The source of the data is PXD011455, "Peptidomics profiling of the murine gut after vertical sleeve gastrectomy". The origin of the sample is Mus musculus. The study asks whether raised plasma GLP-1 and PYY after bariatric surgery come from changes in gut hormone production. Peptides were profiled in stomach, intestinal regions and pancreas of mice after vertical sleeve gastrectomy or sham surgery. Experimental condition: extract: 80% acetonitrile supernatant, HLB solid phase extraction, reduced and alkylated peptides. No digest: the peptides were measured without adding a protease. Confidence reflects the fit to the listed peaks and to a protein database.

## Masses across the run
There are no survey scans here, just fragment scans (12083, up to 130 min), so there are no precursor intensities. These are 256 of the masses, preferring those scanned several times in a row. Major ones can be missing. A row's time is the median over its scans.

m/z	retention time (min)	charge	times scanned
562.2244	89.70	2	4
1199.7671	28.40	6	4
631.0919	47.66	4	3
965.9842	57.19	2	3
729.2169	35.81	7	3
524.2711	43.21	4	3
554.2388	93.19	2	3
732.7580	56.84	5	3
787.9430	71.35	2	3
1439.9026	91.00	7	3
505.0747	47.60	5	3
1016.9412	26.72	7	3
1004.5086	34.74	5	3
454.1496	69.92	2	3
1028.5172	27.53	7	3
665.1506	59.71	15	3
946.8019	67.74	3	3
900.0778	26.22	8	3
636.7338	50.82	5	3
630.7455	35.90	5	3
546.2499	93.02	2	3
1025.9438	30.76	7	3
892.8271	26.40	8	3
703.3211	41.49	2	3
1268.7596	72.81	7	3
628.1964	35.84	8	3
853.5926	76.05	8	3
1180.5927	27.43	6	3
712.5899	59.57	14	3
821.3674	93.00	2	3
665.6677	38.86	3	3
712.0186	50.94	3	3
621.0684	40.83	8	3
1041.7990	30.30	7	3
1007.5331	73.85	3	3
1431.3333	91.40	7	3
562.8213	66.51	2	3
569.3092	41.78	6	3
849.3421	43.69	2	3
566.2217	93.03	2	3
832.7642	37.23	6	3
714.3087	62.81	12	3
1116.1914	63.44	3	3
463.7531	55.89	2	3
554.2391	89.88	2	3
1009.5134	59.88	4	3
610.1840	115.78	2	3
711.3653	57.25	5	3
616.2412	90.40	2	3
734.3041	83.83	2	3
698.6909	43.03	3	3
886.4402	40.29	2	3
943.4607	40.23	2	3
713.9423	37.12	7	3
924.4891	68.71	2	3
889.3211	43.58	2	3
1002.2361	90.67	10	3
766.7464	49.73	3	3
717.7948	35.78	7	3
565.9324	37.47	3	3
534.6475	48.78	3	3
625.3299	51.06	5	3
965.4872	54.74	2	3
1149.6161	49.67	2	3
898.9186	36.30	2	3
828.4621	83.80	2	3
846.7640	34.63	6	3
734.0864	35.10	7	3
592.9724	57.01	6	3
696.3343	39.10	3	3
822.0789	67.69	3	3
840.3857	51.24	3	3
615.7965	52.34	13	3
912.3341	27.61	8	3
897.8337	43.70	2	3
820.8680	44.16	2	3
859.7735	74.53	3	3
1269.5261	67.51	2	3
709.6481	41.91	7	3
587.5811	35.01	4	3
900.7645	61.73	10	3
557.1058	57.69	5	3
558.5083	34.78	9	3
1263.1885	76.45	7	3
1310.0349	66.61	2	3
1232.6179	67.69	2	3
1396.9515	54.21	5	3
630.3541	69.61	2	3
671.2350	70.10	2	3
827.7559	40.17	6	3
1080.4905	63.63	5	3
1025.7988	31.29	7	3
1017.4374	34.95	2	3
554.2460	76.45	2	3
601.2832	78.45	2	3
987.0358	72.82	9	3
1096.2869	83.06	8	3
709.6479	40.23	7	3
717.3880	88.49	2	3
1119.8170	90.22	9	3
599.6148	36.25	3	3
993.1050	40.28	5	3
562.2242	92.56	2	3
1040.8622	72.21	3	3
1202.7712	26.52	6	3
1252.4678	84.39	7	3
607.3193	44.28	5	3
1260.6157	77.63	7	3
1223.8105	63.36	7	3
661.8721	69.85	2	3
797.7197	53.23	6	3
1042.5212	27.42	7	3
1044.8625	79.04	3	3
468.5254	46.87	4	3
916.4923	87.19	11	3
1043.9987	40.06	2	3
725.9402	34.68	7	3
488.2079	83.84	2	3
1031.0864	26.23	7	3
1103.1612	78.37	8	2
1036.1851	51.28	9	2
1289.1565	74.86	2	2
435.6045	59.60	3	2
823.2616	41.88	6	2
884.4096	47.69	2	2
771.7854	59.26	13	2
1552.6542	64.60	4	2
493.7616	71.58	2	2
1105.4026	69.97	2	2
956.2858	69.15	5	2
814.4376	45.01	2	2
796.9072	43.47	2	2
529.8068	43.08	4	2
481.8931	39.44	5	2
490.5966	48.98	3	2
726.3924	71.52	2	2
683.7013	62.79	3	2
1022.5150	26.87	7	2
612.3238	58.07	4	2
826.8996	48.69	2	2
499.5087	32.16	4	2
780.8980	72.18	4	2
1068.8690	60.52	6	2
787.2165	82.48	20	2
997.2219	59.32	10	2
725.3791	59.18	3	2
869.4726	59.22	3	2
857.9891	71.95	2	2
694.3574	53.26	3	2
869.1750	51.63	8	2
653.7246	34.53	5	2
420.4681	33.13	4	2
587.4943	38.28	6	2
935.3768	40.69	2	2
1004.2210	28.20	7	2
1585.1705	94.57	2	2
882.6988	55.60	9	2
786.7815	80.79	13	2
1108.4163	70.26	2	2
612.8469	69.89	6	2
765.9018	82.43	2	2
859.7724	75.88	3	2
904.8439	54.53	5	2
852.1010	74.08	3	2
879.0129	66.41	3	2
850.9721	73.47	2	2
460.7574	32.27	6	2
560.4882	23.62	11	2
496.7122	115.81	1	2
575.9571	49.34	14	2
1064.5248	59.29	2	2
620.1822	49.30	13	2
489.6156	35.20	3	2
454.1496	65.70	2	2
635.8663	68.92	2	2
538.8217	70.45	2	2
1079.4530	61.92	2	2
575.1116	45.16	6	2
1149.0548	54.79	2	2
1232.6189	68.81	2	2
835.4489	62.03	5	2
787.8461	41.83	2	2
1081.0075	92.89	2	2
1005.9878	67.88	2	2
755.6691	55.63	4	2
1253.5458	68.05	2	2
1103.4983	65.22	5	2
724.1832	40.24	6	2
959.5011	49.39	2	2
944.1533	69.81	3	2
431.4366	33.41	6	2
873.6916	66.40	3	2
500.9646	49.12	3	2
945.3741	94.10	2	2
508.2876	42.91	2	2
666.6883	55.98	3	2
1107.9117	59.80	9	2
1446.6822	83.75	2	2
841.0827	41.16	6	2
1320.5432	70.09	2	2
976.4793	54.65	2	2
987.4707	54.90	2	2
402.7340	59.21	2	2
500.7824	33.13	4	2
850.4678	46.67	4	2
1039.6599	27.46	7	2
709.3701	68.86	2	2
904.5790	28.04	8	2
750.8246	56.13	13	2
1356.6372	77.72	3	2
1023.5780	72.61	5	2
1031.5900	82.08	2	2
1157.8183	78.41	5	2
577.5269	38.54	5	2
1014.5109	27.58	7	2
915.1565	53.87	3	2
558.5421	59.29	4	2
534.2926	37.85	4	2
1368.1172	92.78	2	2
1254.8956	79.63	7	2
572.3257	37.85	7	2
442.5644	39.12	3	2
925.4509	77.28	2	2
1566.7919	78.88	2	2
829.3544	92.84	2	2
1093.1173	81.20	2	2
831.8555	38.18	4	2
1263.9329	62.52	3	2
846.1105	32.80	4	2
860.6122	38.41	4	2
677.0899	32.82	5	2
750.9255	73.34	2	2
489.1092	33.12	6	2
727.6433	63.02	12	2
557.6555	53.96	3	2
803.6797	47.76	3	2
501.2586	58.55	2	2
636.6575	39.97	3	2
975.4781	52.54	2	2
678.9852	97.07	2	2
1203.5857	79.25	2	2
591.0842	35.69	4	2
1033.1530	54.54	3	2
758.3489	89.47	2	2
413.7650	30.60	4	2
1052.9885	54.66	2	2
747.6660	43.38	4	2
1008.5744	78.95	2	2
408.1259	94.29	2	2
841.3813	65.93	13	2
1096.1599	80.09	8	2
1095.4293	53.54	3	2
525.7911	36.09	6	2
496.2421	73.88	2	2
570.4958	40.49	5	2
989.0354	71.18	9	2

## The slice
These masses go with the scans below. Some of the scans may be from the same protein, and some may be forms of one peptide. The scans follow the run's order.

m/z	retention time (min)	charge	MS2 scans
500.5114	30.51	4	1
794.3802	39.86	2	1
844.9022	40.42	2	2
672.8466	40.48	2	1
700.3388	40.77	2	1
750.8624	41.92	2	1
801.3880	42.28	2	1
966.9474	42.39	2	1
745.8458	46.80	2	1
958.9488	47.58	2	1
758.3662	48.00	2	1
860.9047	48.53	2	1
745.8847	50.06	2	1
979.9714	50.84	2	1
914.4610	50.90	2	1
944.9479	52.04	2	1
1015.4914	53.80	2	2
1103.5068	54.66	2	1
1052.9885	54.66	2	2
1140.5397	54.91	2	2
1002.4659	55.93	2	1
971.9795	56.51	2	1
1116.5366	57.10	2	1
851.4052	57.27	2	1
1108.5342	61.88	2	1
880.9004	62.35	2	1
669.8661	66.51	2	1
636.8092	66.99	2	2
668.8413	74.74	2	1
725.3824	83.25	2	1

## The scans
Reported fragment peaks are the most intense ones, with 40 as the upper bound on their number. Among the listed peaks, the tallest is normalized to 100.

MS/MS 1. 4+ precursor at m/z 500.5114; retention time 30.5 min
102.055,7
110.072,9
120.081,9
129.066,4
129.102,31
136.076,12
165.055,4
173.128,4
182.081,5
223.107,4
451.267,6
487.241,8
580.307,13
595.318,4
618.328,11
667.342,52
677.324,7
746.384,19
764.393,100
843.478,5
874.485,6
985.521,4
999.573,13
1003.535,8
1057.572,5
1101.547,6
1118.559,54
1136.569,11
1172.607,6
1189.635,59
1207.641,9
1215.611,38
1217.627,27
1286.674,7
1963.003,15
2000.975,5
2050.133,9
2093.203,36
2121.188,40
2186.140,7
Fragment matches:
102.055: a1
110.072: immonium H
136.076: immonium Y
451.267: y3
580.307: y4
618.328: b10 2+
667.342: y5
746.384: b6-H2O
874.485: b7-H2O
1003.535: b8-H2O
1118.559: b9-H2O
1136.569: b9
1217.627: b10-H2O
Possible sequences:
1. EQKHIQKEDVPSERYL - fairly confident, 90%
Protein: Alpha-S1-casein (CSN1S1, P02662, Bos taurus), a common contaminant

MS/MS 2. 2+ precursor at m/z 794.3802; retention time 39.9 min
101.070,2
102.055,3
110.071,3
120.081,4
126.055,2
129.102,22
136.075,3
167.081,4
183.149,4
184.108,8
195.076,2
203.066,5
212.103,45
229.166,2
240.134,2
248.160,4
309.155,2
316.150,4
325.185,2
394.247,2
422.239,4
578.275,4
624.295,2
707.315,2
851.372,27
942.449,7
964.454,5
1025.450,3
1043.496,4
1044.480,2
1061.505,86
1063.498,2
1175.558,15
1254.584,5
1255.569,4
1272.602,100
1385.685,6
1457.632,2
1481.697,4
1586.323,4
Fragment matches:
102.055: y1-H2O
184.108: internal PN-CO
203.066: b2
212.103: internal PN
248.160: y2
309.155: internal PNP
316.150: b3
325.185: internal IPN
422.239: internal IPNP
578.275: y5
624.295: b6
707.315: y6
851.372: y8
964.454: y9
1043.496: y10-H2O
1044.480: y10-NH3
1061.505: y10
1175.558: y11
1254.584: y12-H2O
1255.569: y12-NH3
1272.602: y12
1385.685: y13
Possible sequences:
1. SDIPNPIGSENSEKT - confident, 99%
Protein: Alpha-S1-casein (CSN1S1, P02662, Bos taurus), a common contaminant

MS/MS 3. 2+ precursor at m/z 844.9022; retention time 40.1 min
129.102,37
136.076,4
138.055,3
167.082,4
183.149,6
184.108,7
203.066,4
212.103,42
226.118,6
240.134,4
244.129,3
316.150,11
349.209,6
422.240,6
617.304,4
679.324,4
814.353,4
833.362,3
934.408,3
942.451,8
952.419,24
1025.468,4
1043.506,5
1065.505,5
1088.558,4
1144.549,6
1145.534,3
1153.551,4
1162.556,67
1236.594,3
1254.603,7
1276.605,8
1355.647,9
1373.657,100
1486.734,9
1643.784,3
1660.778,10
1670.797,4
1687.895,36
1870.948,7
Relative to scan 2, this peptide measures about 101.04 Da heavier. The peaks in common include that scan's b2 and b3. Moved by the same mass: scan 2's y2 to 349.209 (y3 here), y5 to 679.324 (y6 here), y8 to 952.419 (y9 here), y9 to 1065.505 (y10 here), y10 to 1162.556 (y11 here).
Fragment matches:
184.108: internal PN-CO
203.066: b2
212.103: internal PN
316.150: b3
349.209: y3
422.240: internal IPNP
679.324: y6
934.408: y9-H2O
952.419: y9
1065.505: y10
1144.549: y11-H2O
1145.534: y11-NH3
1162.556: y11
1276.605: y12
1355.647: y13-H2O
1373.657: y13
1486.734: y14
Possible sequences:
1. SDIPNPIGSENSEKTT - confident, 99%
Protein: Alpha-S1-casein (CSN1S1, P02662, Bos taurus), a common contaminant

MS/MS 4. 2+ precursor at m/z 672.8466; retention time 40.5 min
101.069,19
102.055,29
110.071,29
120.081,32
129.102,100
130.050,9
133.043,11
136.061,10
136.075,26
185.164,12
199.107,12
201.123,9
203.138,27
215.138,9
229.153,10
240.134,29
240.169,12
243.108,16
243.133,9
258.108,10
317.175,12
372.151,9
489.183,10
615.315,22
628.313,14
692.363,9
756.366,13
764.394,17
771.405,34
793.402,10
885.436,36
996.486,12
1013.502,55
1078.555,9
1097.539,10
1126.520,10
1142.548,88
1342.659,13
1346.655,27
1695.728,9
Fragment matches:
101.069: immonium Q
102.055: immonium E
203.138: y2
240.134: b2-H2O
372.151: internal NQE
615.315: b5
628.313: b11 2+
771.405: b7
996.486: b9-NH3
1013.502: b9
1078.555: b10-CH4SO
1142.548: b10
Possible sequences:
1. KEPM[+15.9949]IGVNQELA - confident, 98%
Protein: Alpha-S1-casein (CSN1S1, P02662, Bos taurus), a common contaminant

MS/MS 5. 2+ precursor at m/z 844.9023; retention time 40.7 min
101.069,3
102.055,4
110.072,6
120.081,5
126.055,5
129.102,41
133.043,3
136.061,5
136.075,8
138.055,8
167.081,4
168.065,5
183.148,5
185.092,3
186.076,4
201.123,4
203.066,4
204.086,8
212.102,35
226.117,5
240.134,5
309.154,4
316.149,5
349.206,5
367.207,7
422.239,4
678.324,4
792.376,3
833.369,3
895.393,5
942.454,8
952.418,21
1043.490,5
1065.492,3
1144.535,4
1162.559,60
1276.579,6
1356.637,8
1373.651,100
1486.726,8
The same precursor as scan 3. Recurring here: scan 3's b3, y3, y9, y10, y11, y12, y13 and y14.
Fragment matches:
102.055: y1-H2O
203.066: b2
212.102: internal PN
309.154: internal PNP
316.149: b3
349.206: y3
422.239: internal IPNP
678.324: y13-H2O 2+
792.376: y15-H2O 2+
895.393: y8
952.418: y9
1065.492: y10
1144.535: y11-H2O
1162.559: y11
1276.579: y12
1356.637: y13-NH3
1373.651: y13
1486.726: y14
Possible sequences:
1. SDIPNPIGSENSEKTT - confident, 99%
Protein: Alpha-S1-casein (CSN1S1, P02662, Bos taurus), a common contaminant

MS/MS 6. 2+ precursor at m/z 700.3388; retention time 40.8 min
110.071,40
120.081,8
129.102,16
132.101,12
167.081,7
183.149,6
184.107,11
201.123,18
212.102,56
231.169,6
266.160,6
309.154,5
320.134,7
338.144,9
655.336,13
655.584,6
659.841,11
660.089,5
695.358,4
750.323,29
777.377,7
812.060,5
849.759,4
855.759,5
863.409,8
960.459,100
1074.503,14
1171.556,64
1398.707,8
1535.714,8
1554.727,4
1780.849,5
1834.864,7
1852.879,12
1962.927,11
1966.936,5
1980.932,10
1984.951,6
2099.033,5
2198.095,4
Fragment matches:
129.102: y1-H2O
184.107: internal PN-CO
201.123: a2
212.102: internal PN
309.154: internal PNP
750.323: y7
777.377: b8-NH3
863.409: y8
960.459: y9
1074.503: y10
1171.556: y11
Possible sequences:
1. DIPNPIGSENSEK - fairly confident, 90%
Protein: Alpha-S1-casein (CSN1S1, P02662, Bos taurus), a common contaminant

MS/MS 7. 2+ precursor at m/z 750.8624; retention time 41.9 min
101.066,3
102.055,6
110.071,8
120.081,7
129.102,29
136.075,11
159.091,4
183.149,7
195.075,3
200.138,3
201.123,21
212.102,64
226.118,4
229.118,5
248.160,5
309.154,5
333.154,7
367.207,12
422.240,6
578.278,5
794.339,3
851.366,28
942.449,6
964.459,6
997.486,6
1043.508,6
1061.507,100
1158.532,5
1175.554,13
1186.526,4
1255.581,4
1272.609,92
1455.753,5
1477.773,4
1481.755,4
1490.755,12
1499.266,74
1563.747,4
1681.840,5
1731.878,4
Relative to scan 2, the neutral mass is about 87.04 Da lighter. Recurring here: scan 2's y2, y5, y8, y9, y10, y11 and y12. Moved by the same mass: that scan's b3 to 229.118 (b2 here).
Fragment matches:
102.055: y1-H2O
201.123: a2
212.102: internal PN
229.118: b2
248.160: y2
309.154: internal PNP
422.240: internal IPNP
578.278: y5
794.339: y7
851.366: y8
964.459: y9
1043.508: y10-H2O
1061.507: y10
1158.532: y11-NH3
1175.554: y11
1255.581: y12-NH3
1272.609: y12
Possible sequences:
1. DIPNPIGSENSEKT - confident, 99%
Protein: Alpha-S1-casein (CSN1S1, P02662, Bos taurus), a common contaminant

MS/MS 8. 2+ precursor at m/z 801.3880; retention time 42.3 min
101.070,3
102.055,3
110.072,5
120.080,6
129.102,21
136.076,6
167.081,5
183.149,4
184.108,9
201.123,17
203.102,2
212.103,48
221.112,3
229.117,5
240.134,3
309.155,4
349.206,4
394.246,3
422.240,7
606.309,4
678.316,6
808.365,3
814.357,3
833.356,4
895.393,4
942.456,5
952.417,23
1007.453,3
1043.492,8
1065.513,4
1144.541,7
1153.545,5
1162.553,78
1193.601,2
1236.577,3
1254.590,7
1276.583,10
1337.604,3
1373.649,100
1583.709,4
Against scan 3, this peptide measures about 87.03 Da lighter. The peaks in common include scan 3's y3, y9, y11 and y13. Moved by the same mass: scan 3's b3 to 229.117 (b2 here).
Fragment matches:
102.055: y1-H2O
184.108: internal PN-CO
201.123: a2
203.102: y2-H2O
212.103: internal PN
221.112: y2
229.117: b2
309.155: internal PNP
349.206: y3
422.240: internal IPNP
678.316: y13-H2O 2+
808.365: y7
895.393: y8
952.417: y9
1144.541: y11-H2O
1162.553: y11
1373.649: y13
Possible sequences:
1. DIPNPIGSENSEKTT - confident, 99%
Protein: Alpha-S1-casein (CSN1S1, P02662, Bos taurus), a common contaminant

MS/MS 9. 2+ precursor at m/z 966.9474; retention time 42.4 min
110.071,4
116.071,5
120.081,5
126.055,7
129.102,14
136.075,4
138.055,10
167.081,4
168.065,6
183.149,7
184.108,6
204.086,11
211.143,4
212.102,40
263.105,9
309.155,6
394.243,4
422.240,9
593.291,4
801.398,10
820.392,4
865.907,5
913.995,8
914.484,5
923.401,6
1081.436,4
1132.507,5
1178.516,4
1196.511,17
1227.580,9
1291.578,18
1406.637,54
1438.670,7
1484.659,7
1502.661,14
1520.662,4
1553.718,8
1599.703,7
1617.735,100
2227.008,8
Relative to scan 5, this peptide measures about 244.09 Da heavier. Shifted by that mass: scan 5's y3 to 593.291 (y5 here), y9 to 1196.511 (y11 here), y11 to 1406.637 (y13 here), y12 to 1520.662 (y14 here), y13 to 1617.735 (y15 here).
Fragment matches:
116.071: y1
183.149: internal IP-CO
184.108: internal PN-CO
211.143: internal IP
212.102: internal PN
263.105: y2
309.155: internal PNP
422.240: internal IPNP
593.291: y5
865.907: y16 2+
923.401: y8
1132.507: y11-CH4SO
1178.516: y11-H2O
1196.511: y11
1291.578: y12-H2O
1406.637: y13
1502.661: y14-H2O
1520.662: y14
1599.703: y15-H2O
1617.735: y15
Possible sequences:
1. SDIPNPIGSENSEKTTM[+15.9949]P - confident, 99%
Protein: Alpha-S1-casein (CSN1S1, P02662, Bos taurus), a common contaminant

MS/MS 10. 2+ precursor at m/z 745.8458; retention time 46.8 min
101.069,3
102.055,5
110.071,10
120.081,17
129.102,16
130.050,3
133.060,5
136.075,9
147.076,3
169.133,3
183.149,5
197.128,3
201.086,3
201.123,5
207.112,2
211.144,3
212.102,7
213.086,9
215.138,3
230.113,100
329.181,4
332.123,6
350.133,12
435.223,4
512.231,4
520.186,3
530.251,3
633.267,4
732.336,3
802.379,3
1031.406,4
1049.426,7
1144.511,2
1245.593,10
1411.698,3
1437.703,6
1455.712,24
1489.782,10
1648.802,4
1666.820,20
Fragment matches:
102.055: a1
133.060: y1
169.133: internal VP-CO
197.128: internal VP
201.086: b2
201.123: internal SI
212.102: y2-H2O
213.086: y2-NH3
230.113: y2
329.181: y3
512.231: b5-H2O
1031.406: b10-H2O
1049.426: b10
Possible sequences:
1. EAESISSSEEIVPN - fairly confident, 90%
Protein: Alpha-S1-casein (CSN1S1, P02662, Bos taurus), a common contaminant

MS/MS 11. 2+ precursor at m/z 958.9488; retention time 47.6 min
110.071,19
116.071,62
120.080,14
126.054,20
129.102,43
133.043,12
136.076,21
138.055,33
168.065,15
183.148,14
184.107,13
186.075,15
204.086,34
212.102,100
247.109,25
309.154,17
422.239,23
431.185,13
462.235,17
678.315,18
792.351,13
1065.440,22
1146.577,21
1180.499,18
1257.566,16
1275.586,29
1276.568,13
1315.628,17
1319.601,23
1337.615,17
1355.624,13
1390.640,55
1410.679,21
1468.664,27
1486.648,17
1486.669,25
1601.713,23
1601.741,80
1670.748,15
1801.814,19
Compared with scan 9, the neutral mass is about 16.00 Da lighter. Recurring here: that scan's y1. Shifted by that mass: scan 9's y2 to 247.109, y11 to 1180.499, y13 to 1390.640, y15 to 1601.741.
Fragment matches:
116.071: y1
247.109: y2
309.154: internal PNP
422.239: internal IPNP
431.185: y4-H2O
462.235: internal KTTM
1180.499: y11
1275.586: y12-H2O
1276.568: y12-NH3
1390.640: y13
1468.664: b14
1486.669: y14-H2O
1601.741: y15
1670.748: b16
1801.814: b17
Possible sequences:
1. SDIPNPIGSENSEKTTMP - fairly confident, 90%
Protein: Alpha-S1-casein (CSN1S1, P02662, Bos taurus), a common contaminant

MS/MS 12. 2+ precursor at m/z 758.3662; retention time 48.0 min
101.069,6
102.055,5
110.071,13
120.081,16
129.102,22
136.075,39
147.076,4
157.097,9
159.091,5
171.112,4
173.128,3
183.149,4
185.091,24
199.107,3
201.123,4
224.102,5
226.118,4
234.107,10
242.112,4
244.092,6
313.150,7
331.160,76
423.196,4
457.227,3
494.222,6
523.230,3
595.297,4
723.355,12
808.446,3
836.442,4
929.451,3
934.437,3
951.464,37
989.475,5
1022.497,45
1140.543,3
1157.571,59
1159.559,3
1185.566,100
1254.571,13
Fragment matches:
101.069: immonium Q
120.081: immonium F
136.075: immonium Y
147.076: y2
157.097: internal PS-CO
185.091: internal PS
224.102: internal PSG-H2O
234.107: y3
242.112: internal PSG
313.150: y4-H2O
331.160: y4
494.222: y5
595.297: b4
723.355: b5
808.446: a6
836.442: b6
934.437: b7-NH3
951.464: b7
1022.497: b8
1157.571: a9
1185.566: b9
Possible sequences:
1. RQFYQLDAYPSGA - confident, 99%
Protein: Alpha-S1-casein (CSN1S1, P02662, Bos taurus), a common contaminant

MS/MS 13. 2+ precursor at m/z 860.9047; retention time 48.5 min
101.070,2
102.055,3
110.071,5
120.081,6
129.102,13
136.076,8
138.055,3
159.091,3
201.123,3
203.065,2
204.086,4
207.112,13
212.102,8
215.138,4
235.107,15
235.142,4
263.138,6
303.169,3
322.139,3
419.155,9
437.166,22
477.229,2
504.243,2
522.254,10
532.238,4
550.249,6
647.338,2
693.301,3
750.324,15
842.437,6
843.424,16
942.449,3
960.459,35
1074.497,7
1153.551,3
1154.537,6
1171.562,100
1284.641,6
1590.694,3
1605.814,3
Relative to scan 6, this peptide measures about 321.13 Da heavier. Shared peaks include that scan's y7, y9, y10 and y11.
Fragment matches:
102.055: immonium E
120.081: immonium F
129.102: y1-H2O
203.065: internal SD
207.112: a2
212.102: internal PN
235.107: b2
322.139: b3
419.155: b4-H2O
437.166: b4
477.229: y4
522.254: a5
532.238: b5-H2O
550.249: b5
693.301: y6
750.324: y7
942.449: y9-H2O
960.459: y9
1074.497: y10
1153.551: y11-H2O
1154.537: y11-NH3
1171.562: y11
1284.641: y12
Possible sequences:
1. SFSDIPNPIGSENSEK - confident, 99%
Protein: Alpha-S1-casein (CSN1S1, P02662, Bos taurus), a common contaminant

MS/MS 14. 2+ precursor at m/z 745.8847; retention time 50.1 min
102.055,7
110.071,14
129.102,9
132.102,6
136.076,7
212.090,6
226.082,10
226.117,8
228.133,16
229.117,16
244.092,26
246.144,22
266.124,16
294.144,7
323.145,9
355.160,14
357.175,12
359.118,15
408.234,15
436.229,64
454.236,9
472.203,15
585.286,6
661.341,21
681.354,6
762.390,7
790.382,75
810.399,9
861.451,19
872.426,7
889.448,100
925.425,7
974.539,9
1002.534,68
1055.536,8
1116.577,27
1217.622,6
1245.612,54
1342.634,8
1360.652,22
Fragment matches:
102.055: immonium E
110.071: immonium H
132.102: y1
226.082: internal NE-H2O
226.117: internal PQ
228.133: y2-H2O
229.117: y2-NH3
244.092: internal NE
246.144: y2
266.124: b2
323.145: b3
355.160: internal PQE
357.175: y3-H2O
408.234: a4
436.229: b4
472.203: y4-NH3
585.286: y5-NH3
661.341: b6
681.354: internal PQEVLN
762.390: a7
790.382: b7
861.451: a8
872.426: b8-NH3
889.448: b8
974.539: a9
1002.534: b9
1055.536: y9
1116.577: b10
1217.622: a11
1245.612: b11
1342.634: b12-NH3
Possible sequences:
1. HQGLPQEVLNENL - confident, 99%
Protein: Alpha-S1-casein (CSN1S1, P02662, Bos taurus), a common contaminant

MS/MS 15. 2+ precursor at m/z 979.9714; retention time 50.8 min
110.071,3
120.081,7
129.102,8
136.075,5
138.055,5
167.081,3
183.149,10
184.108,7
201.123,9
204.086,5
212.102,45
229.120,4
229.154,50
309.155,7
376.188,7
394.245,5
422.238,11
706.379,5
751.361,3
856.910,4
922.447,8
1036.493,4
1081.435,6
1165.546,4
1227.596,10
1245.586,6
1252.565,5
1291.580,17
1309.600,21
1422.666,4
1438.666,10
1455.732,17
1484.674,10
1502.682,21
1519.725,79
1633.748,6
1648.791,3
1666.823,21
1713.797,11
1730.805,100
Against scan 8, this peptide measures about 357.17 Da heavier. The peaks in common include that scan's b2. Moved by the same mass: scan 8's y3 to 706.379 (y6 here), y7 to 1165.546 (y10 here), y8 to 1252.565 (y11 here), y9 to 1309.600 (y12 here), y11 to 1519.725 (y14 here).
Fragment matches:
184.108: internal PN-CO
201.123: a2
212.102: internal PN
229.120: b2
229.154: y2
309.155: internal PNP
376.188: y3
422.238: internal IPNP
706.379: y6
751.361: y14-H2O 2+
856.910: b16-H2O 2+
922.447: y8
1036.493: y9
1165.546: y10
1245.586: y12-CH4SO
1252.565: y11
1291.580: y12-H2O
1309.600: y12
1422.666: y13
1455.732: y14-CH4SO
1502.682: y14-NH3
1519.725: y14
1633.748: y15
1666.823: y16-CH4SO
1713.797: b16-NH3
1730.805: b16
Possible sequences:
1. DIPNPIGSENSEKTTM[+15.9949]PL - confident, 99%
Protein: Alpha-S1-casein (CSN1S1, P02662, Bos taurus), a common contaminant

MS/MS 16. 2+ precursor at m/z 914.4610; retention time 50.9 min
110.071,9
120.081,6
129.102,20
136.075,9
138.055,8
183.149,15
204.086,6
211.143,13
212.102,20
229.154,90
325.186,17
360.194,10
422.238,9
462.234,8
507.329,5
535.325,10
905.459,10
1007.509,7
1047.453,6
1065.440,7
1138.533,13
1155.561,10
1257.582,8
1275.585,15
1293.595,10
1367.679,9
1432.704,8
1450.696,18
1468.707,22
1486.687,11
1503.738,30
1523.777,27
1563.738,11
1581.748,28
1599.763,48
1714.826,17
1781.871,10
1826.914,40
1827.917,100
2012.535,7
Fragment matches:
183.149: a2
211.143: b2
212.102: internal PN
229.154: y2
325.186: b3
360.194: y3
422.238: b4
462.234: internal KTTM
507.329: a5
535.325: b5
905.459: prec-H2O 2+
1138.533: b11
1275.585: y12-H2O
1293.595: y12
1367.679: b13
1503.738: y14
1581.748: b15-H2O
1599.763: b15
1714.826: y16
1827.917: prec
Possible sequences:
1. IPNPIGSENSEKTTMPL - confident, 99%
Protein: Alpha-S1-casein (CSN1S1, P02662, Bos taurus), a common contaminant

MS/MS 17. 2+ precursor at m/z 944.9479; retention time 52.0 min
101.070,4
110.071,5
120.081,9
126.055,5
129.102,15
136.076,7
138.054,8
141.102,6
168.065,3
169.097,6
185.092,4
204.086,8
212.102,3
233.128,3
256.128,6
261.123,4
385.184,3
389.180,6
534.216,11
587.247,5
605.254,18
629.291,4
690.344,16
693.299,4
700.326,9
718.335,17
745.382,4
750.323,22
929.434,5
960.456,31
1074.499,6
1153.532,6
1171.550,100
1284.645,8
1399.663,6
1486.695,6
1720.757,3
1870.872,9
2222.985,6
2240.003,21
Compared with scan 13, this peptide measures about 168.09 Da heavier. Shared peaks include that scan's y6, y7, y9, y10, y11 and y12. Moved by the same mass: scan 13's b4 to 605.254 (b6 here), b5 to 718.335 (b7 here).
Fragment matches:
120.081: immonium F
129.102: y1-H2O
141.102: a2
169.097: b2
185.092: internal PS
212.102: internal PN
256.128: b3
385.184: b4-H2O
534.216: internal PSFSD
587.247: b6-H2O
605.254: b6
690.344: a7
693.299: y6
700.326: y13 2+
718.335: b7
750.323: y7
929.434: b9
960.456: y9
1074.499: y10
1153.532: y11-H2O
1171.550: y11
1284.645: y12
1399.663: y13
1486.695: y14
Possible sequences:
1. APSFSDIPNPIGSENSEK - confident, 99%
Protein: Alpha-S1-casein (CSN1S1, P02662, Bos taurus), a common contaminant

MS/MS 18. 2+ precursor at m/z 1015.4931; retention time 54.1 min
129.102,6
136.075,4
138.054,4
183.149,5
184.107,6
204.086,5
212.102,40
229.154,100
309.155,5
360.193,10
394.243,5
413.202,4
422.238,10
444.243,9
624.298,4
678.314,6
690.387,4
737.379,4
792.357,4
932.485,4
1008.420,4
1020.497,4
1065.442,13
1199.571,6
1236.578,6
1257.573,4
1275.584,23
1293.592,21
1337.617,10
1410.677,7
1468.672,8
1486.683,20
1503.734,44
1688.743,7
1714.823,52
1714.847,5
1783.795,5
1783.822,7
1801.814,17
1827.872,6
Compared with scan 11, the neutral mass is about 113.09 Da heavier. Recurring here: scan 11's b14 and b17. Shifted by that mass: scan 11's y1 to 229.154 (y2 here), y2 to 360.193 (y3 here), y11 to 1293.592 (y12 here), y13 to 1503.734 (y14 here), y15 to 1714.823 (y16 here).
Fragment matches:
184.107: internal PN-CO
212.102: internal PN
229.154: y2
309.155: internal PNP
360.193: y3
413.202: b4
422.238: internal IPNP
624.298: b6
690.387: y6
737.379: b7
1020.497: y9
1236.578: y11
1275.584: y12-H2O
1293.592: y12
1468.672: b14
1486.683: y14-NH3
1503.734: y14
1714.823: y16
1783.822: b17-H2O
1801.814: b17
Possible sequences:
1. SDIPNPIGSENSEKTTMPL - confident, 99%
Protein: Alpha-S1-casein (CSN1S1, P02662, Bos taurus), a common contaminant

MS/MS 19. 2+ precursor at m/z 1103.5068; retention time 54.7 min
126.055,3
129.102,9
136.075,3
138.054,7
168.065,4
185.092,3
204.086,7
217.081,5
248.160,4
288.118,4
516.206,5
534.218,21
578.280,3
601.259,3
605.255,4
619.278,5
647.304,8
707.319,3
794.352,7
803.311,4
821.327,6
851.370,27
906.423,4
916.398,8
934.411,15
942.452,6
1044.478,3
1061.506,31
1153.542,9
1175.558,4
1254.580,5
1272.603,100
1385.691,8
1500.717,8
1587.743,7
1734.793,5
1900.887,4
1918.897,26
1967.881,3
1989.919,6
Compared with scan 2, the neutral mass is about 618.25 Da heavier. Recurring here: scan 2's y2, y5, y6, y8, y10, y11, y12 and y13. Moved by the same mass: scan 2's b2 to 821.327 (b8 here), b3 to 934.411 (b9 here).
Fragment matches:
185.092: internal PS
217.081: b2
248.160: y2
288.118: b3
534.218: internal PSFSD
578.280: y5
601.259: b6-H2O
647.304: internal PSFSDI
707.319: y6
794.352: y7
803.311: b8-H2O
821.327: b8
851.370: y8
906.423: a9
916.398: b9-H2O
934.411: b9
1044.478: y10-NH3
1061.506: y10
1175.558: y11
1272.603: y12
1385.691: y13
1500.717: y14
1587.743: y15
1900.887: y18-H2O
1918.897: y18
1989.919: y19
Possible sequences:
1. TDAPSFSDIPNPIGSENSEKT - confident, 99%
Protein: Alpha-S1-casein (CSN1S1, P02662, Bos taurus), a common contaminant

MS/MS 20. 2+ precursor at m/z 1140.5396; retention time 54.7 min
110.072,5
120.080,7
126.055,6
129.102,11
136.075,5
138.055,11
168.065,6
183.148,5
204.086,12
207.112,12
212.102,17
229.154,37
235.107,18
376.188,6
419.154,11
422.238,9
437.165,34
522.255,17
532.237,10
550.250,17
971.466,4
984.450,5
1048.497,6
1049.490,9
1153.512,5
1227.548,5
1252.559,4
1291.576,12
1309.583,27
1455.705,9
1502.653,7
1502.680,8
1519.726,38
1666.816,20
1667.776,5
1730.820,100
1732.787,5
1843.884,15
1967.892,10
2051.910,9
Relative to scan 15, the neutral mass is about 321.14 Da heavier. Recurring here: that scan's y2, y3, y11, y12 and y14. Shifted by that mass: that scan's b2 to 550.250 (b5 here), b16 to 2051.910 (b19 here).
Fragment matches:
120.080: immonium F
207.112: a2
212.102: internal PN
229.154: y2
235.107: b2
376.188: y3
419.154: b4-H2O
422.238: internal IPNP
437.165: b4
522.255: a5
532.237: b5-H2O
550.250: b5
971.466: b9
1227.548: b12-NH3
1252.559: y11
1291.576: y12-H2O
1309.583: y12
1502.680: y14-NH3
1519.726: y14
1666.816: y16-CH4SO
1730.820: y16
1843.884: y17
2051.910: b19
Possible sequences:
1. SFSDIPNPIGSENSEKTTM[+15.9949]PL - fairly confident, 90%
Protein: Alpha-S1-casein (CSN1S1, P02662, Bos taurus), a common contaminant

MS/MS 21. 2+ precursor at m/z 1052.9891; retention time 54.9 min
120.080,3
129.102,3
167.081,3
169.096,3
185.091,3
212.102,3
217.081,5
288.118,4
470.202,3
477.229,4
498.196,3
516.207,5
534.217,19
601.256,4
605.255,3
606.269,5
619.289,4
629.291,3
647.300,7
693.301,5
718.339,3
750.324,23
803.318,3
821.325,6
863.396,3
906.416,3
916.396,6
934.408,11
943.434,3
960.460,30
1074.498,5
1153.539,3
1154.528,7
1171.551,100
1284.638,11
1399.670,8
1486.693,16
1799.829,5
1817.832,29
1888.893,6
Relative to scan 19, this peptide measures about 101.04 Da lighter. Shared peaks include scan 19's b2, b3, b8 and b9. Shifted by that mass: scan 19's y6 to 606.269 (y5 here), y7 to 693.301 (y6 here), y8 to 750.324 (y7 here), y10 to 960.460 (y9 here), y12 to 1171.551 (y11 here).
Fragment matches:
120.080: immonium F
129.102: y1-H2O
167.081: internal PS-H2O
169.096: internal AP
185.091: internal PS
212.102: internal PN
217.081: b2
288.118: b3
477.229: y4
534.217: internal PSFSD
601.256: b6-H2O
606.269: y5
647.300: internal PSFSDI
693.301: y6
750.324: y7
803.318: b8-H2O
821.325: b8
863.396: y8
906.416: a9
916.396: b9-H2O
934.408: b9
943.434: y9-NH3
960.460: y9
1074.498: y10
1153.539: y11-H2O
1154.528: y11-NH3
1171.551: y11
1284.638: y12
1399.670: y13
1486.693: y14
1799.829: y17-H2O
1817.832: y17
1888.893: y18
Possible sequences:
1. TDAPSFSDIPNPIGSENSEK - confident, 99%
Protein: Alpha-S1-casein (CSN1S1, P02662, Bos taurus), a common contaminant

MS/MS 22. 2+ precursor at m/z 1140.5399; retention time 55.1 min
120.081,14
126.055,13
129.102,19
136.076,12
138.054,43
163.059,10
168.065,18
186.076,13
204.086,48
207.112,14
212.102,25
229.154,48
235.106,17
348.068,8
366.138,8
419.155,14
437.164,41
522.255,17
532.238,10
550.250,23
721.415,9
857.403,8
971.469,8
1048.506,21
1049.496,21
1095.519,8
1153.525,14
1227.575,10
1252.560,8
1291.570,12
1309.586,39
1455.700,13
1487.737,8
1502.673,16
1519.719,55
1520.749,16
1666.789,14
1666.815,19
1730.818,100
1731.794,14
The same precursor as scan 20 and at about the same time. Shared peaks include that scan's b4, b5, b9, y2, y11, y12, y14 and y16.
Fragment matches:
120.081: immonium F
207.112: a2
212.102: internal PN
229.154: y2
235.106: b2
419.155: b4-H2O
437.164: b4
522.255: a5
532.238: b5-H2O
550.250: b5
857.403: y16-NH3 2+
971.469: b9
1252.560: y11
1291.570: y12-H2O
1309.586: y12
1519.719: y14
1666.815: y16-CH4SO
1730.818: y16
Possible sequences:
1. SFSDIPNPIGSENSEKTTM[+15.9949]PL - fairly confident, 90%
Protein: Alpha-S1-casein (CSN1S1, P02662, Bos taurus), a common contaminant

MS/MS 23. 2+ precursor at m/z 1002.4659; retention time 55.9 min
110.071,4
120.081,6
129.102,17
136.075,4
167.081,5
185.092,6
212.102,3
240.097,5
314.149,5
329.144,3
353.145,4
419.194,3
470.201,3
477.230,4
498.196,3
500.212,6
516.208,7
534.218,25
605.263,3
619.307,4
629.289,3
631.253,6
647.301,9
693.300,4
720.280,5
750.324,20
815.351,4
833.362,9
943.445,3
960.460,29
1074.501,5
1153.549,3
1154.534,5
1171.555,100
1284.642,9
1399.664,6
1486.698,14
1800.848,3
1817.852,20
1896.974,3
Against scan 21, this peptide measures about 101.05 Da lighter. Recurring here: scan 21's y7, y9, y10, y11, y12, y13, y14 and y17. Moved by the same mass: that scan's b8 to 720.280 (b7 here), b9 to 833.362 (b8 here).
Fragment matches:
120.081: immonium F
129.102: y1-H2O
167.081: internal PS-H2O
185.092: internal PS
212.102: internal PN
353.145: b4-H2O
419.194: internal PSFS
477.230: y4
500.212: b5-H2O
534.218: internal PSFSD
647.301: internal PSFSDI
693.300: y6
720.280: b7
750.324: y7
815.351: b8-H2O
833.362: b8
960.460: y9
1074.501: y10
1153.549: y11-H2O
1154.534: y11-NH3
1171.555: y11
1284.642: y12
1399.664: y13
1486.698: y14
1817.852: y17
Possible sequences:
1. DAPSFSDIPNPIGSENSEK - confident, 99%
Protein: Alpha-S1-casein (CSN1S1, P02662, Bos taurus), a common contaminant

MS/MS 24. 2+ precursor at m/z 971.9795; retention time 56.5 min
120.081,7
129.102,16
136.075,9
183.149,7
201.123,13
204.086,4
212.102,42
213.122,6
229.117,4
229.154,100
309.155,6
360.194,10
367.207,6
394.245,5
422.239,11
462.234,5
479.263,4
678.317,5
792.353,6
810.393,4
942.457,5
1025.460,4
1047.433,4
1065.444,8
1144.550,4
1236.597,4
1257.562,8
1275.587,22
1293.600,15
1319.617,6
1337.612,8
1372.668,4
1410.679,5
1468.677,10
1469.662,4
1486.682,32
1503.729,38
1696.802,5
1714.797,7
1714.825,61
Relative to scan 15, the neutral mass is about 15.98 Da lighter. Shared peaks include that scan's b2 and y2. Moved by the same mass: that scan's b16 to 1714.797, y12 to 1293.600, y14 to 1503.729.
Fragment matches:
201.123: a2
212.102: internal PN
229.117: b2
229.154: y2
309.155: internal PNP
360.194: y3
422.239: internal IPNP
462.234: internal KTTM
1275.587: y12-H2O
1293.600: y12
1503.729: y14
1714.797: b16
1714.825: y16
Possible sequences:
1. DIPNPIGSENSEKTTMPL - fairly confident, 90%
Protein: Alpha-S1-casein (CSN1S1, P02662, Bos taurus), a common contaminant

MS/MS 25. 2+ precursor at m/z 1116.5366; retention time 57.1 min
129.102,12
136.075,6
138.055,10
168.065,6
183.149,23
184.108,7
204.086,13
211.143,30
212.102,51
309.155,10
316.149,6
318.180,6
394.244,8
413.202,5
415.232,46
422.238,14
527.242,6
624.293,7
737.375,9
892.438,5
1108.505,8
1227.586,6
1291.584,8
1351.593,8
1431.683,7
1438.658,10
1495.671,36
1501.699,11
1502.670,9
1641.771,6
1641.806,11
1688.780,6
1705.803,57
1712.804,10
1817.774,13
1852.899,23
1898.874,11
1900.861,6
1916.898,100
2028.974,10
Compared with scan 9, this peptide measures about 299.18 Da heavier. Shifted by that mass: scan 9's y11 to 1495.671 (y13 here), y13 to 1705.803 (y15 here), y15 to 1916.898 (y17 here).
Fragment matches:
183.149: internal IP-CO
184.108: internal PN-CO
211.143: internal IP
212.102: internal PN
309.155: internal PNP
316.149: b3
318.180: y2
413.202: b4
415.232: y3
422.238: internal IPNP
527.242: b5
624.293: b6
737.375: b7
1438.658: y12
1495.671: y13
1641.806: y15-CH4SO
1688.780: y15-NH3
1705.803: y15
1852.899: y17-CH4SO
1898.874: y17-H2O
1916.898: y17
Possible sequences:
1. SDIPNPIGSENSEKTTM[+15.9949]PLW - fairly confident, 90%
Protein: Alpha-S1-casein (CSN1S1, P02662, Bos taurus), a common contaminant

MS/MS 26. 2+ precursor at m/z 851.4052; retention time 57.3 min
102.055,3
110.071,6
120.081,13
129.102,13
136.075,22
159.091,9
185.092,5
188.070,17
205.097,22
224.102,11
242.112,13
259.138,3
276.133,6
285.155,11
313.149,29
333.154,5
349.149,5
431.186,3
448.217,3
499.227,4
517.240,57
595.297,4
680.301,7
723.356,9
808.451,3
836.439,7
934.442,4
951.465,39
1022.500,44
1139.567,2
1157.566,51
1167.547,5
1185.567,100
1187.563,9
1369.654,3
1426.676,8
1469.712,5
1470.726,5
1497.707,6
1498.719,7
Compared with scan 12, the neutral mass is about 186.08 Da heavier. Shared peaks include scan 12's b4, b5, b6, b7, b8 and b9. Shifted by that mass: scan 12's y2 to 333.154 (y3 here), y4 to 517.240 (y5 here), y5 to 680.301 (y6 here).
Fragment matches:
120.081: immonium F
136.075: immonium Y
159.091: immonium W
185.092: internal PS
205.097: y1
224.102: internal PSG-H2O
242.112: internal PSG
276.133: y2
313.149: internal PSGA
333.154: y3
499.227: y5-H2O
517.240: y5
595.297: b4
680.301: y6
723.356: b5
836.439: b6
934.442: b7-NH3
951.465: b7
1022.500: b8
1157.566: a9
1167.547: b9-H2O
1185.567: b9
1369.654: b11
1426.676: b12
1469.712: a13
1470.726: a13 isotope
1497.707: b13
1498.719: b13 isotope
Possible sequences:
1. RQFYQLDAYPSGAW - confident, 99%
Protein: Alpha-S1-casein (CSN1S1, P02662, Bos taurus), a common contaminant

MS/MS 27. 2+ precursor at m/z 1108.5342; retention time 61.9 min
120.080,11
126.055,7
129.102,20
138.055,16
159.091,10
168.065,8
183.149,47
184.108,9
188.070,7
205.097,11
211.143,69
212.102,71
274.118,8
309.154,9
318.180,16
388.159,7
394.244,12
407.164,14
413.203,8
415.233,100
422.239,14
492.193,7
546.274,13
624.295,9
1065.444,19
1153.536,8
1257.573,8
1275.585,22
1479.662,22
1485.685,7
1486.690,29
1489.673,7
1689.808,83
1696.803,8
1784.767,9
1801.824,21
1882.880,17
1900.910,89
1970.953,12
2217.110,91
Against scan 25, this peptide measures about 16.00 Da lighter. The peaks in common include that scan's b4, b6, y2 and y3. Moved by the same mass: that scan's y13 to 1479.662, y15 to 1689.808, y17 to 1900.910.
Fragment matches:
159.091: immonium W
183.149: internal IP-CO
184.108: internal PN-CO
205.097: y1
211.143: internal IP
212.102: internal PN
309.154: internal PNP
318.180: y2
413.203: b4
415.233: y3
422.239: internal IPNP
546.274: y4
624.295: b6
1479.662: y13
1689.808: y15
1801.824: b17
1882.880: y17-H2O
1900.910: y17
Possible sequences:
1. SDIPNPIGSENSEKTTMPLW - fairly confident, 90%
Protein: Alpha-S1-casein (CSN1S1, P02662, Bos taurus), a common contaminant

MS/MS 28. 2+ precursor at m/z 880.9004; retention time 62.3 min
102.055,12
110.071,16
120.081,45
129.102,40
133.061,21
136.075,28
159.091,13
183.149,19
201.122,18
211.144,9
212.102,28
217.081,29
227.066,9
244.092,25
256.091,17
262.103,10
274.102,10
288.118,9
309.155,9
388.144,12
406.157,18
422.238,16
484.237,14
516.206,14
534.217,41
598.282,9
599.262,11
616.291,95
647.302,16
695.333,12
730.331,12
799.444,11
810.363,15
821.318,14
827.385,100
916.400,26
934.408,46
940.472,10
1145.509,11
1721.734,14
Relative to scan 21, the neutral mass is about 344.18 Da lighter. Recurring here: scan 21's b2, b3, b8 and b9. Moved by the same mass: that scan's y7 to 406.157 (y4 here), y9 to 616.291 (y6 here), y10 to 730.331 (y7 here), y11 to 827.385 (y8 here), y12 to 940.472 (y9 here).
Fragment matches:
102.055: immonium E
120.081: immonium F
133.061: y1
183.149: internal IP-CO
211.144: internal IP
212.102: internal PN
217.081: b2
244.092: y2-H2O
256.091: internal GSE-H2O
262.103: y2
274.102: internal GSE
288.118: b3
309.155: internal PNP
388.144: y4-H2O
406.157: y4
422.238: internal IPNP
484.237: internal PIGSE
534.217: internal PSFSD
598.282: y6-H2O
599.262: y6-NH3
616.291: y6
647.302: internal PSFSDI
730.331: y7
810.363: y8-NH3
821.318: b8
827.385: y8
916.400: b9-H2O
934.408: b9
940.472: y9
1145.509: b11
Possible sequences:
1. TDAPSFSDIPNPIGSEN - confident, 99%
Protein: Alpha-S1-casein (CSN1S1, P02662, Bos taurus), a common contaminant

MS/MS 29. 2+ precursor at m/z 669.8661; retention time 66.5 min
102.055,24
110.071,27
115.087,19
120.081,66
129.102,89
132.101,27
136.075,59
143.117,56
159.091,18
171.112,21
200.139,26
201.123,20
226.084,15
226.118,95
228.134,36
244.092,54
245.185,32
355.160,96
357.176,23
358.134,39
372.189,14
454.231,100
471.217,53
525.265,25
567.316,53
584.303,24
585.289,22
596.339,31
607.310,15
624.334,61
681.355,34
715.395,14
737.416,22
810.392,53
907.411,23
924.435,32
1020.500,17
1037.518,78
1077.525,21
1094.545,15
Fragment matches:
102.055: immonium E
132.101: y1
143.117: a2
171.112: b2
245.185: y2
355.160: internal PQE
357.176: internal QEV
358.134: internal NEN
454.231: internal PQEV
471.217: internal LNEN
525.265: b5
567.316: internal PQEVL
584.303: y5-H2O
585.289: y5-NH3
596.339: a6
607.310: b6-NH3
624.334: b6
681.355: internal PQEVLN
715.395: y6
737.416: b7
1077.525: b10-NH3
1094.545: b10
Possible sequences:
1. GLPQEVLNENLL - confident, 99%
Protein: Alpha-S1-casein (CSN1S1, P02662, Bos taurus), a common contaminant

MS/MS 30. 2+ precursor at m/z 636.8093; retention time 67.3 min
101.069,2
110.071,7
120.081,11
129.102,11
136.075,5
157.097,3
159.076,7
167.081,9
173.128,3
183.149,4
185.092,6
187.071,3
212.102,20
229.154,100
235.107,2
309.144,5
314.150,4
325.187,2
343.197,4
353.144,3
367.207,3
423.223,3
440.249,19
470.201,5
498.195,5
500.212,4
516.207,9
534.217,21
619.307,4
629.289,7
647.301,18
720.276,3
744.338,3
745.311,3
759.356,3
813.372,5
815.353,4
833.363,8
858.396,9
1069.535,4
Against scan 23, the neutral mass is about 731.31 Da lighter. The peaks in common include that scan's b7 and b8. Shifted by that mass: scan 23's y9 to 229.154 (y2 here), y10 to 343.197 (y3 here), y11 to 440.249 (y4 here).
Fragment matches:
120.081: immonium F
157.097: internal PS-CO
159.076: a2
167.081: internal PS-H2O
185.092: internal PS
187.071: b2
212.102: internal PN
229.154: y2
235.107: internal SF
325.187: y3-H2O
343.197: y3
353.144: b4-H2O
423.223: y4-NH3
440.249: y4
500.212: b5-H2O
534.217: internal PSFSD
647.301: internal PSFSDI
720.276: b7
815.353: b8-H2O
833.363: b8
Possible sequences:
1. DAPSFSDIPNPI - fairly confident, 90%
Protein: Alpha-S1-casein (CSN1S1, P02662, Bos taurus), a common contaminant

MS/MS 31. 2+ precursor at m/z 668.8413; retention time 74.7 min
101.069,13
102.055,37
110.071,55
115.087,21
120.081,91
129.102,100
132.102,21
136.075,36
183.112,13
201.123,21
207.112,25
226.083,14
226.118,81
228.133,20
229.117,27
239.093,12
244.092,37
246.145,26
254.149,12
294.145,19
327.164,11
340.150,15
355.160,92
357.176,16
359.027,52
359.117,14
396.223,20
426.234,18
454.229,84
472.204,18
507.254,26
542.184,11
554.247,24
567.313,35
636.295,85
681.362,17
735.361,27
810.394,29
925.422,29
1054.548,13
Compared with scan 14, this peptide measures about 154.09 Da lighter. The peaks in common include that scan's y1 and y2. Moved by the same mass: that scan's b6 to 507.254 (b5 here), b7 to 636.295 (b6 here), b8 to 735.361 (b7 here).
Fragment matches:
101.069: immonium Q
102.055: immonium E
132.102: y1
228.133: y2-H2O
229.117: y2-NH3
246.145: y2
254.149: a3
357.176: y3-H2O
472.204: y4-NH3
507.254: b5
636.295: b6
735.361: b7
Possible sequences:
1. [-17.0265]-QGLPQEVLNENL - fairly confident, 90%
Protein: Alpha-S1-casein (CSN1S1, P02662, Bos taurus), a common contaminant

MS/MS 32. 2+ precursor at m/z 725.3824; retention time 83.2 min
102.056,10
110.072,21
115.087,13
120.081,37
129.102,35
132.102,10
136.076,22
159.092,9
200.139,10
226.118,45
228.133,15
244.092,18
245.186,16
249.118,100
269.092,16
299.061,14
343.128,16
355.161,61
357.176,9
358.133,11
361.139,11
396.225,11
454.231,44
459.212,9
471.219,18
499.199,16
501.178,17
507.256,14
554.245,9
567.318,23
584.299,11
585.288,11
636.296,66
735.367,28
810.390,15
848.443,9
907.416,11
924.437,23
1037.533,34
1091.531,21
Compared with scan 31, this peptide measures about 113.08 Da heavier. Recurring here: that scan's b5, b6, b7 and y1.
Fragment matches:
102.056: immonium E
132.102: y1
245.186: y2
355.161: internal PQE
357.176: internal QEV
358.133: internal NEN
396.225: internal GLPQ
454.231: internal PQEV
471.219: internal LNEN
507.256: b5
584.299: y5-H2O
585.288: y5-NH3
636.296: b6
735.367: b7
848.443: b8
1091.531: b10
Possible sequences:
1. [-17.0265]-QGLPQEVLNENLL - confident, 99%
Protein: Alpha-S1-casein (CSN1S1, P02662, Bos taurus), a common contaminant

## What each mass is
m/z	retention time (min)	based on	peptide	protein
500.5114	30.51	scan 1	EQKHIQKEDVPSERYL	CSN1S1 of Bos taurus, a contaminant
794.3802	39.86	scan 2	SDIPNPIGSENSEKT	CSN1S1 of Bos taurus, a contaminant
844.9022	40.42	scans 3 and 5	SDIPNPIGSENSEKTT	CSN1S1 of Bos taurus, a contaminant
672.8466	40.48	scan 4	KEPM[+15.9949]IGVNQELA	CSN1S1 of Bos taurus, a contaminant
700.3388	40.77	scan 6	DIPNPIGSENSEK	CSN1S1 of Bos taurus, a contaminant
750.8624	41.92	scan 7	DIPNPIGSENSEKT	CSN1S1 of Bos taurus, a contaminant
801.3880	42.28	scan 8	DIPNPIGSENSEKTT	CSN1S1 of Bos taurus, a contaminant
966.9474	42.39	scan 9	SDIPNPIGSENSEKTTM[+15.9949]P	CSN1S1 of Bos taurus, a contaminant
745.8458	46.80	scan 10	EAESISSSEEIVPN	CSN1S1 of Bos taurus, a contaminant
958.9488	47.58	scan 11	SDIPNPIGSENSEKTTMP	CSN1S1 of Bos taurus, a contaminant
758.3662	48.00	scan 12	RQFYQLDAYPSGA	CSN1S1 of Bos taurus, a contaminant
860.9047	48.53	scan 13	SFSDIPNPIGSENSEK	CSN1S1 of Bos taurus, a contaminant
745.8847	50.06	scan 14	HQGLPQEVLNENL	CSN1S1 of Bos taurus, a contaminant
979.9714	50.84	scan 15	DIPNPIGSENSEKTTM[+15.9949]PL	CSN1S1 of Bos taurus, a contaminant
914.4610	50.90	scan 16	IPNPIGSENSEKTTMPL	CSN1S1 of Bos taurus, a contaminant
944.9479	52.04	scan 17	APSFSDIPNPIGSENSEK	CSN1S1 of Bos taurus, a contaminant
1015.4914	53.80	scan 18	SDIPNPIGSENSEKTTMPL	CSN1S1 of Bos taurus, a contaminant
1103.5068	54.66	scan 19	TDAPSFSDIPNPIGSENSEKT	CSN1S1 of Bos taurus, a contaminant
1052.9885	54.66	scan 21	TDAPSFSDIPNPIGSENSEK	CSN1S1 of Bos taurus, a contaminant
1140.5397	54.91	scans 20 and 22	SFSDIPNPIGSENSEKTTM[+15.9949]PL	CSN1S1 of Bos taurus, a contaminant
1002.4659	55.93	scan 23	DAPSFSDIPNPIGSENSEK	CSN1S1 of Bos taurus, a contaminant
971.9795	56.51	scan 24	DIPNPIGSENSEKTTMPL	CSN1S1 of Bos taurus, a contaminant
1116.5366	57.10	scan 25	SDIPNPIGSENSEKTTM[+15.9949]PLW	CSN1S1 of Bos taurus, a contaminant
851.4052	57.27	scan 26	RQFYQLDAYPSGAW	CSN1S1 of Bos taurus, a contaminant
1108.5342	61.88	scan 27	SDIPNPIGSENSEKTTMPLW	CSN1S1 of Bos taurus, a contaminant
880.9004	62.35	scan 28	TDAPSFSDIPNPIGSEN	CSN1S1 of Bos taurus, a contaminant
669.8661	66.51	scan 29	GLPQEVLNENLL	CSN1S1 of Bos taurus, a contaminant
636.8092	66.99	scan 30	DAPSFSDIPNPI	CSN1S1 of Bos taurus, a contaminant
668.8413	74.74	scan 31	[-17.0265]-QGLPQEVLNENL	CSN1S1 of Bos taurus, a contaminant
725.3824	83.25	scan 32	[-17.0265]-QGLPQEVLNENLL	CSN1S1 of Bos taurus, a contaminant

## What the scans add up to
- Scans 1, 2, 3, 4, 5, 6, 7, 8, 9, 10, 11, 12, 13, 14, 15, 16, 17, 18, 19, 20, 21, 22, 23, 24, 25, 26, 27, 28, 29, 30, 31 and 32: 27 peptides of Alpha-S1-casein (CSN1S1, P02662, Bos taurus), a common contaminant. These scans cover residues 23-36, 76-89, 92-107, 147-158, 166-179 and 189-214 of its 214 residues.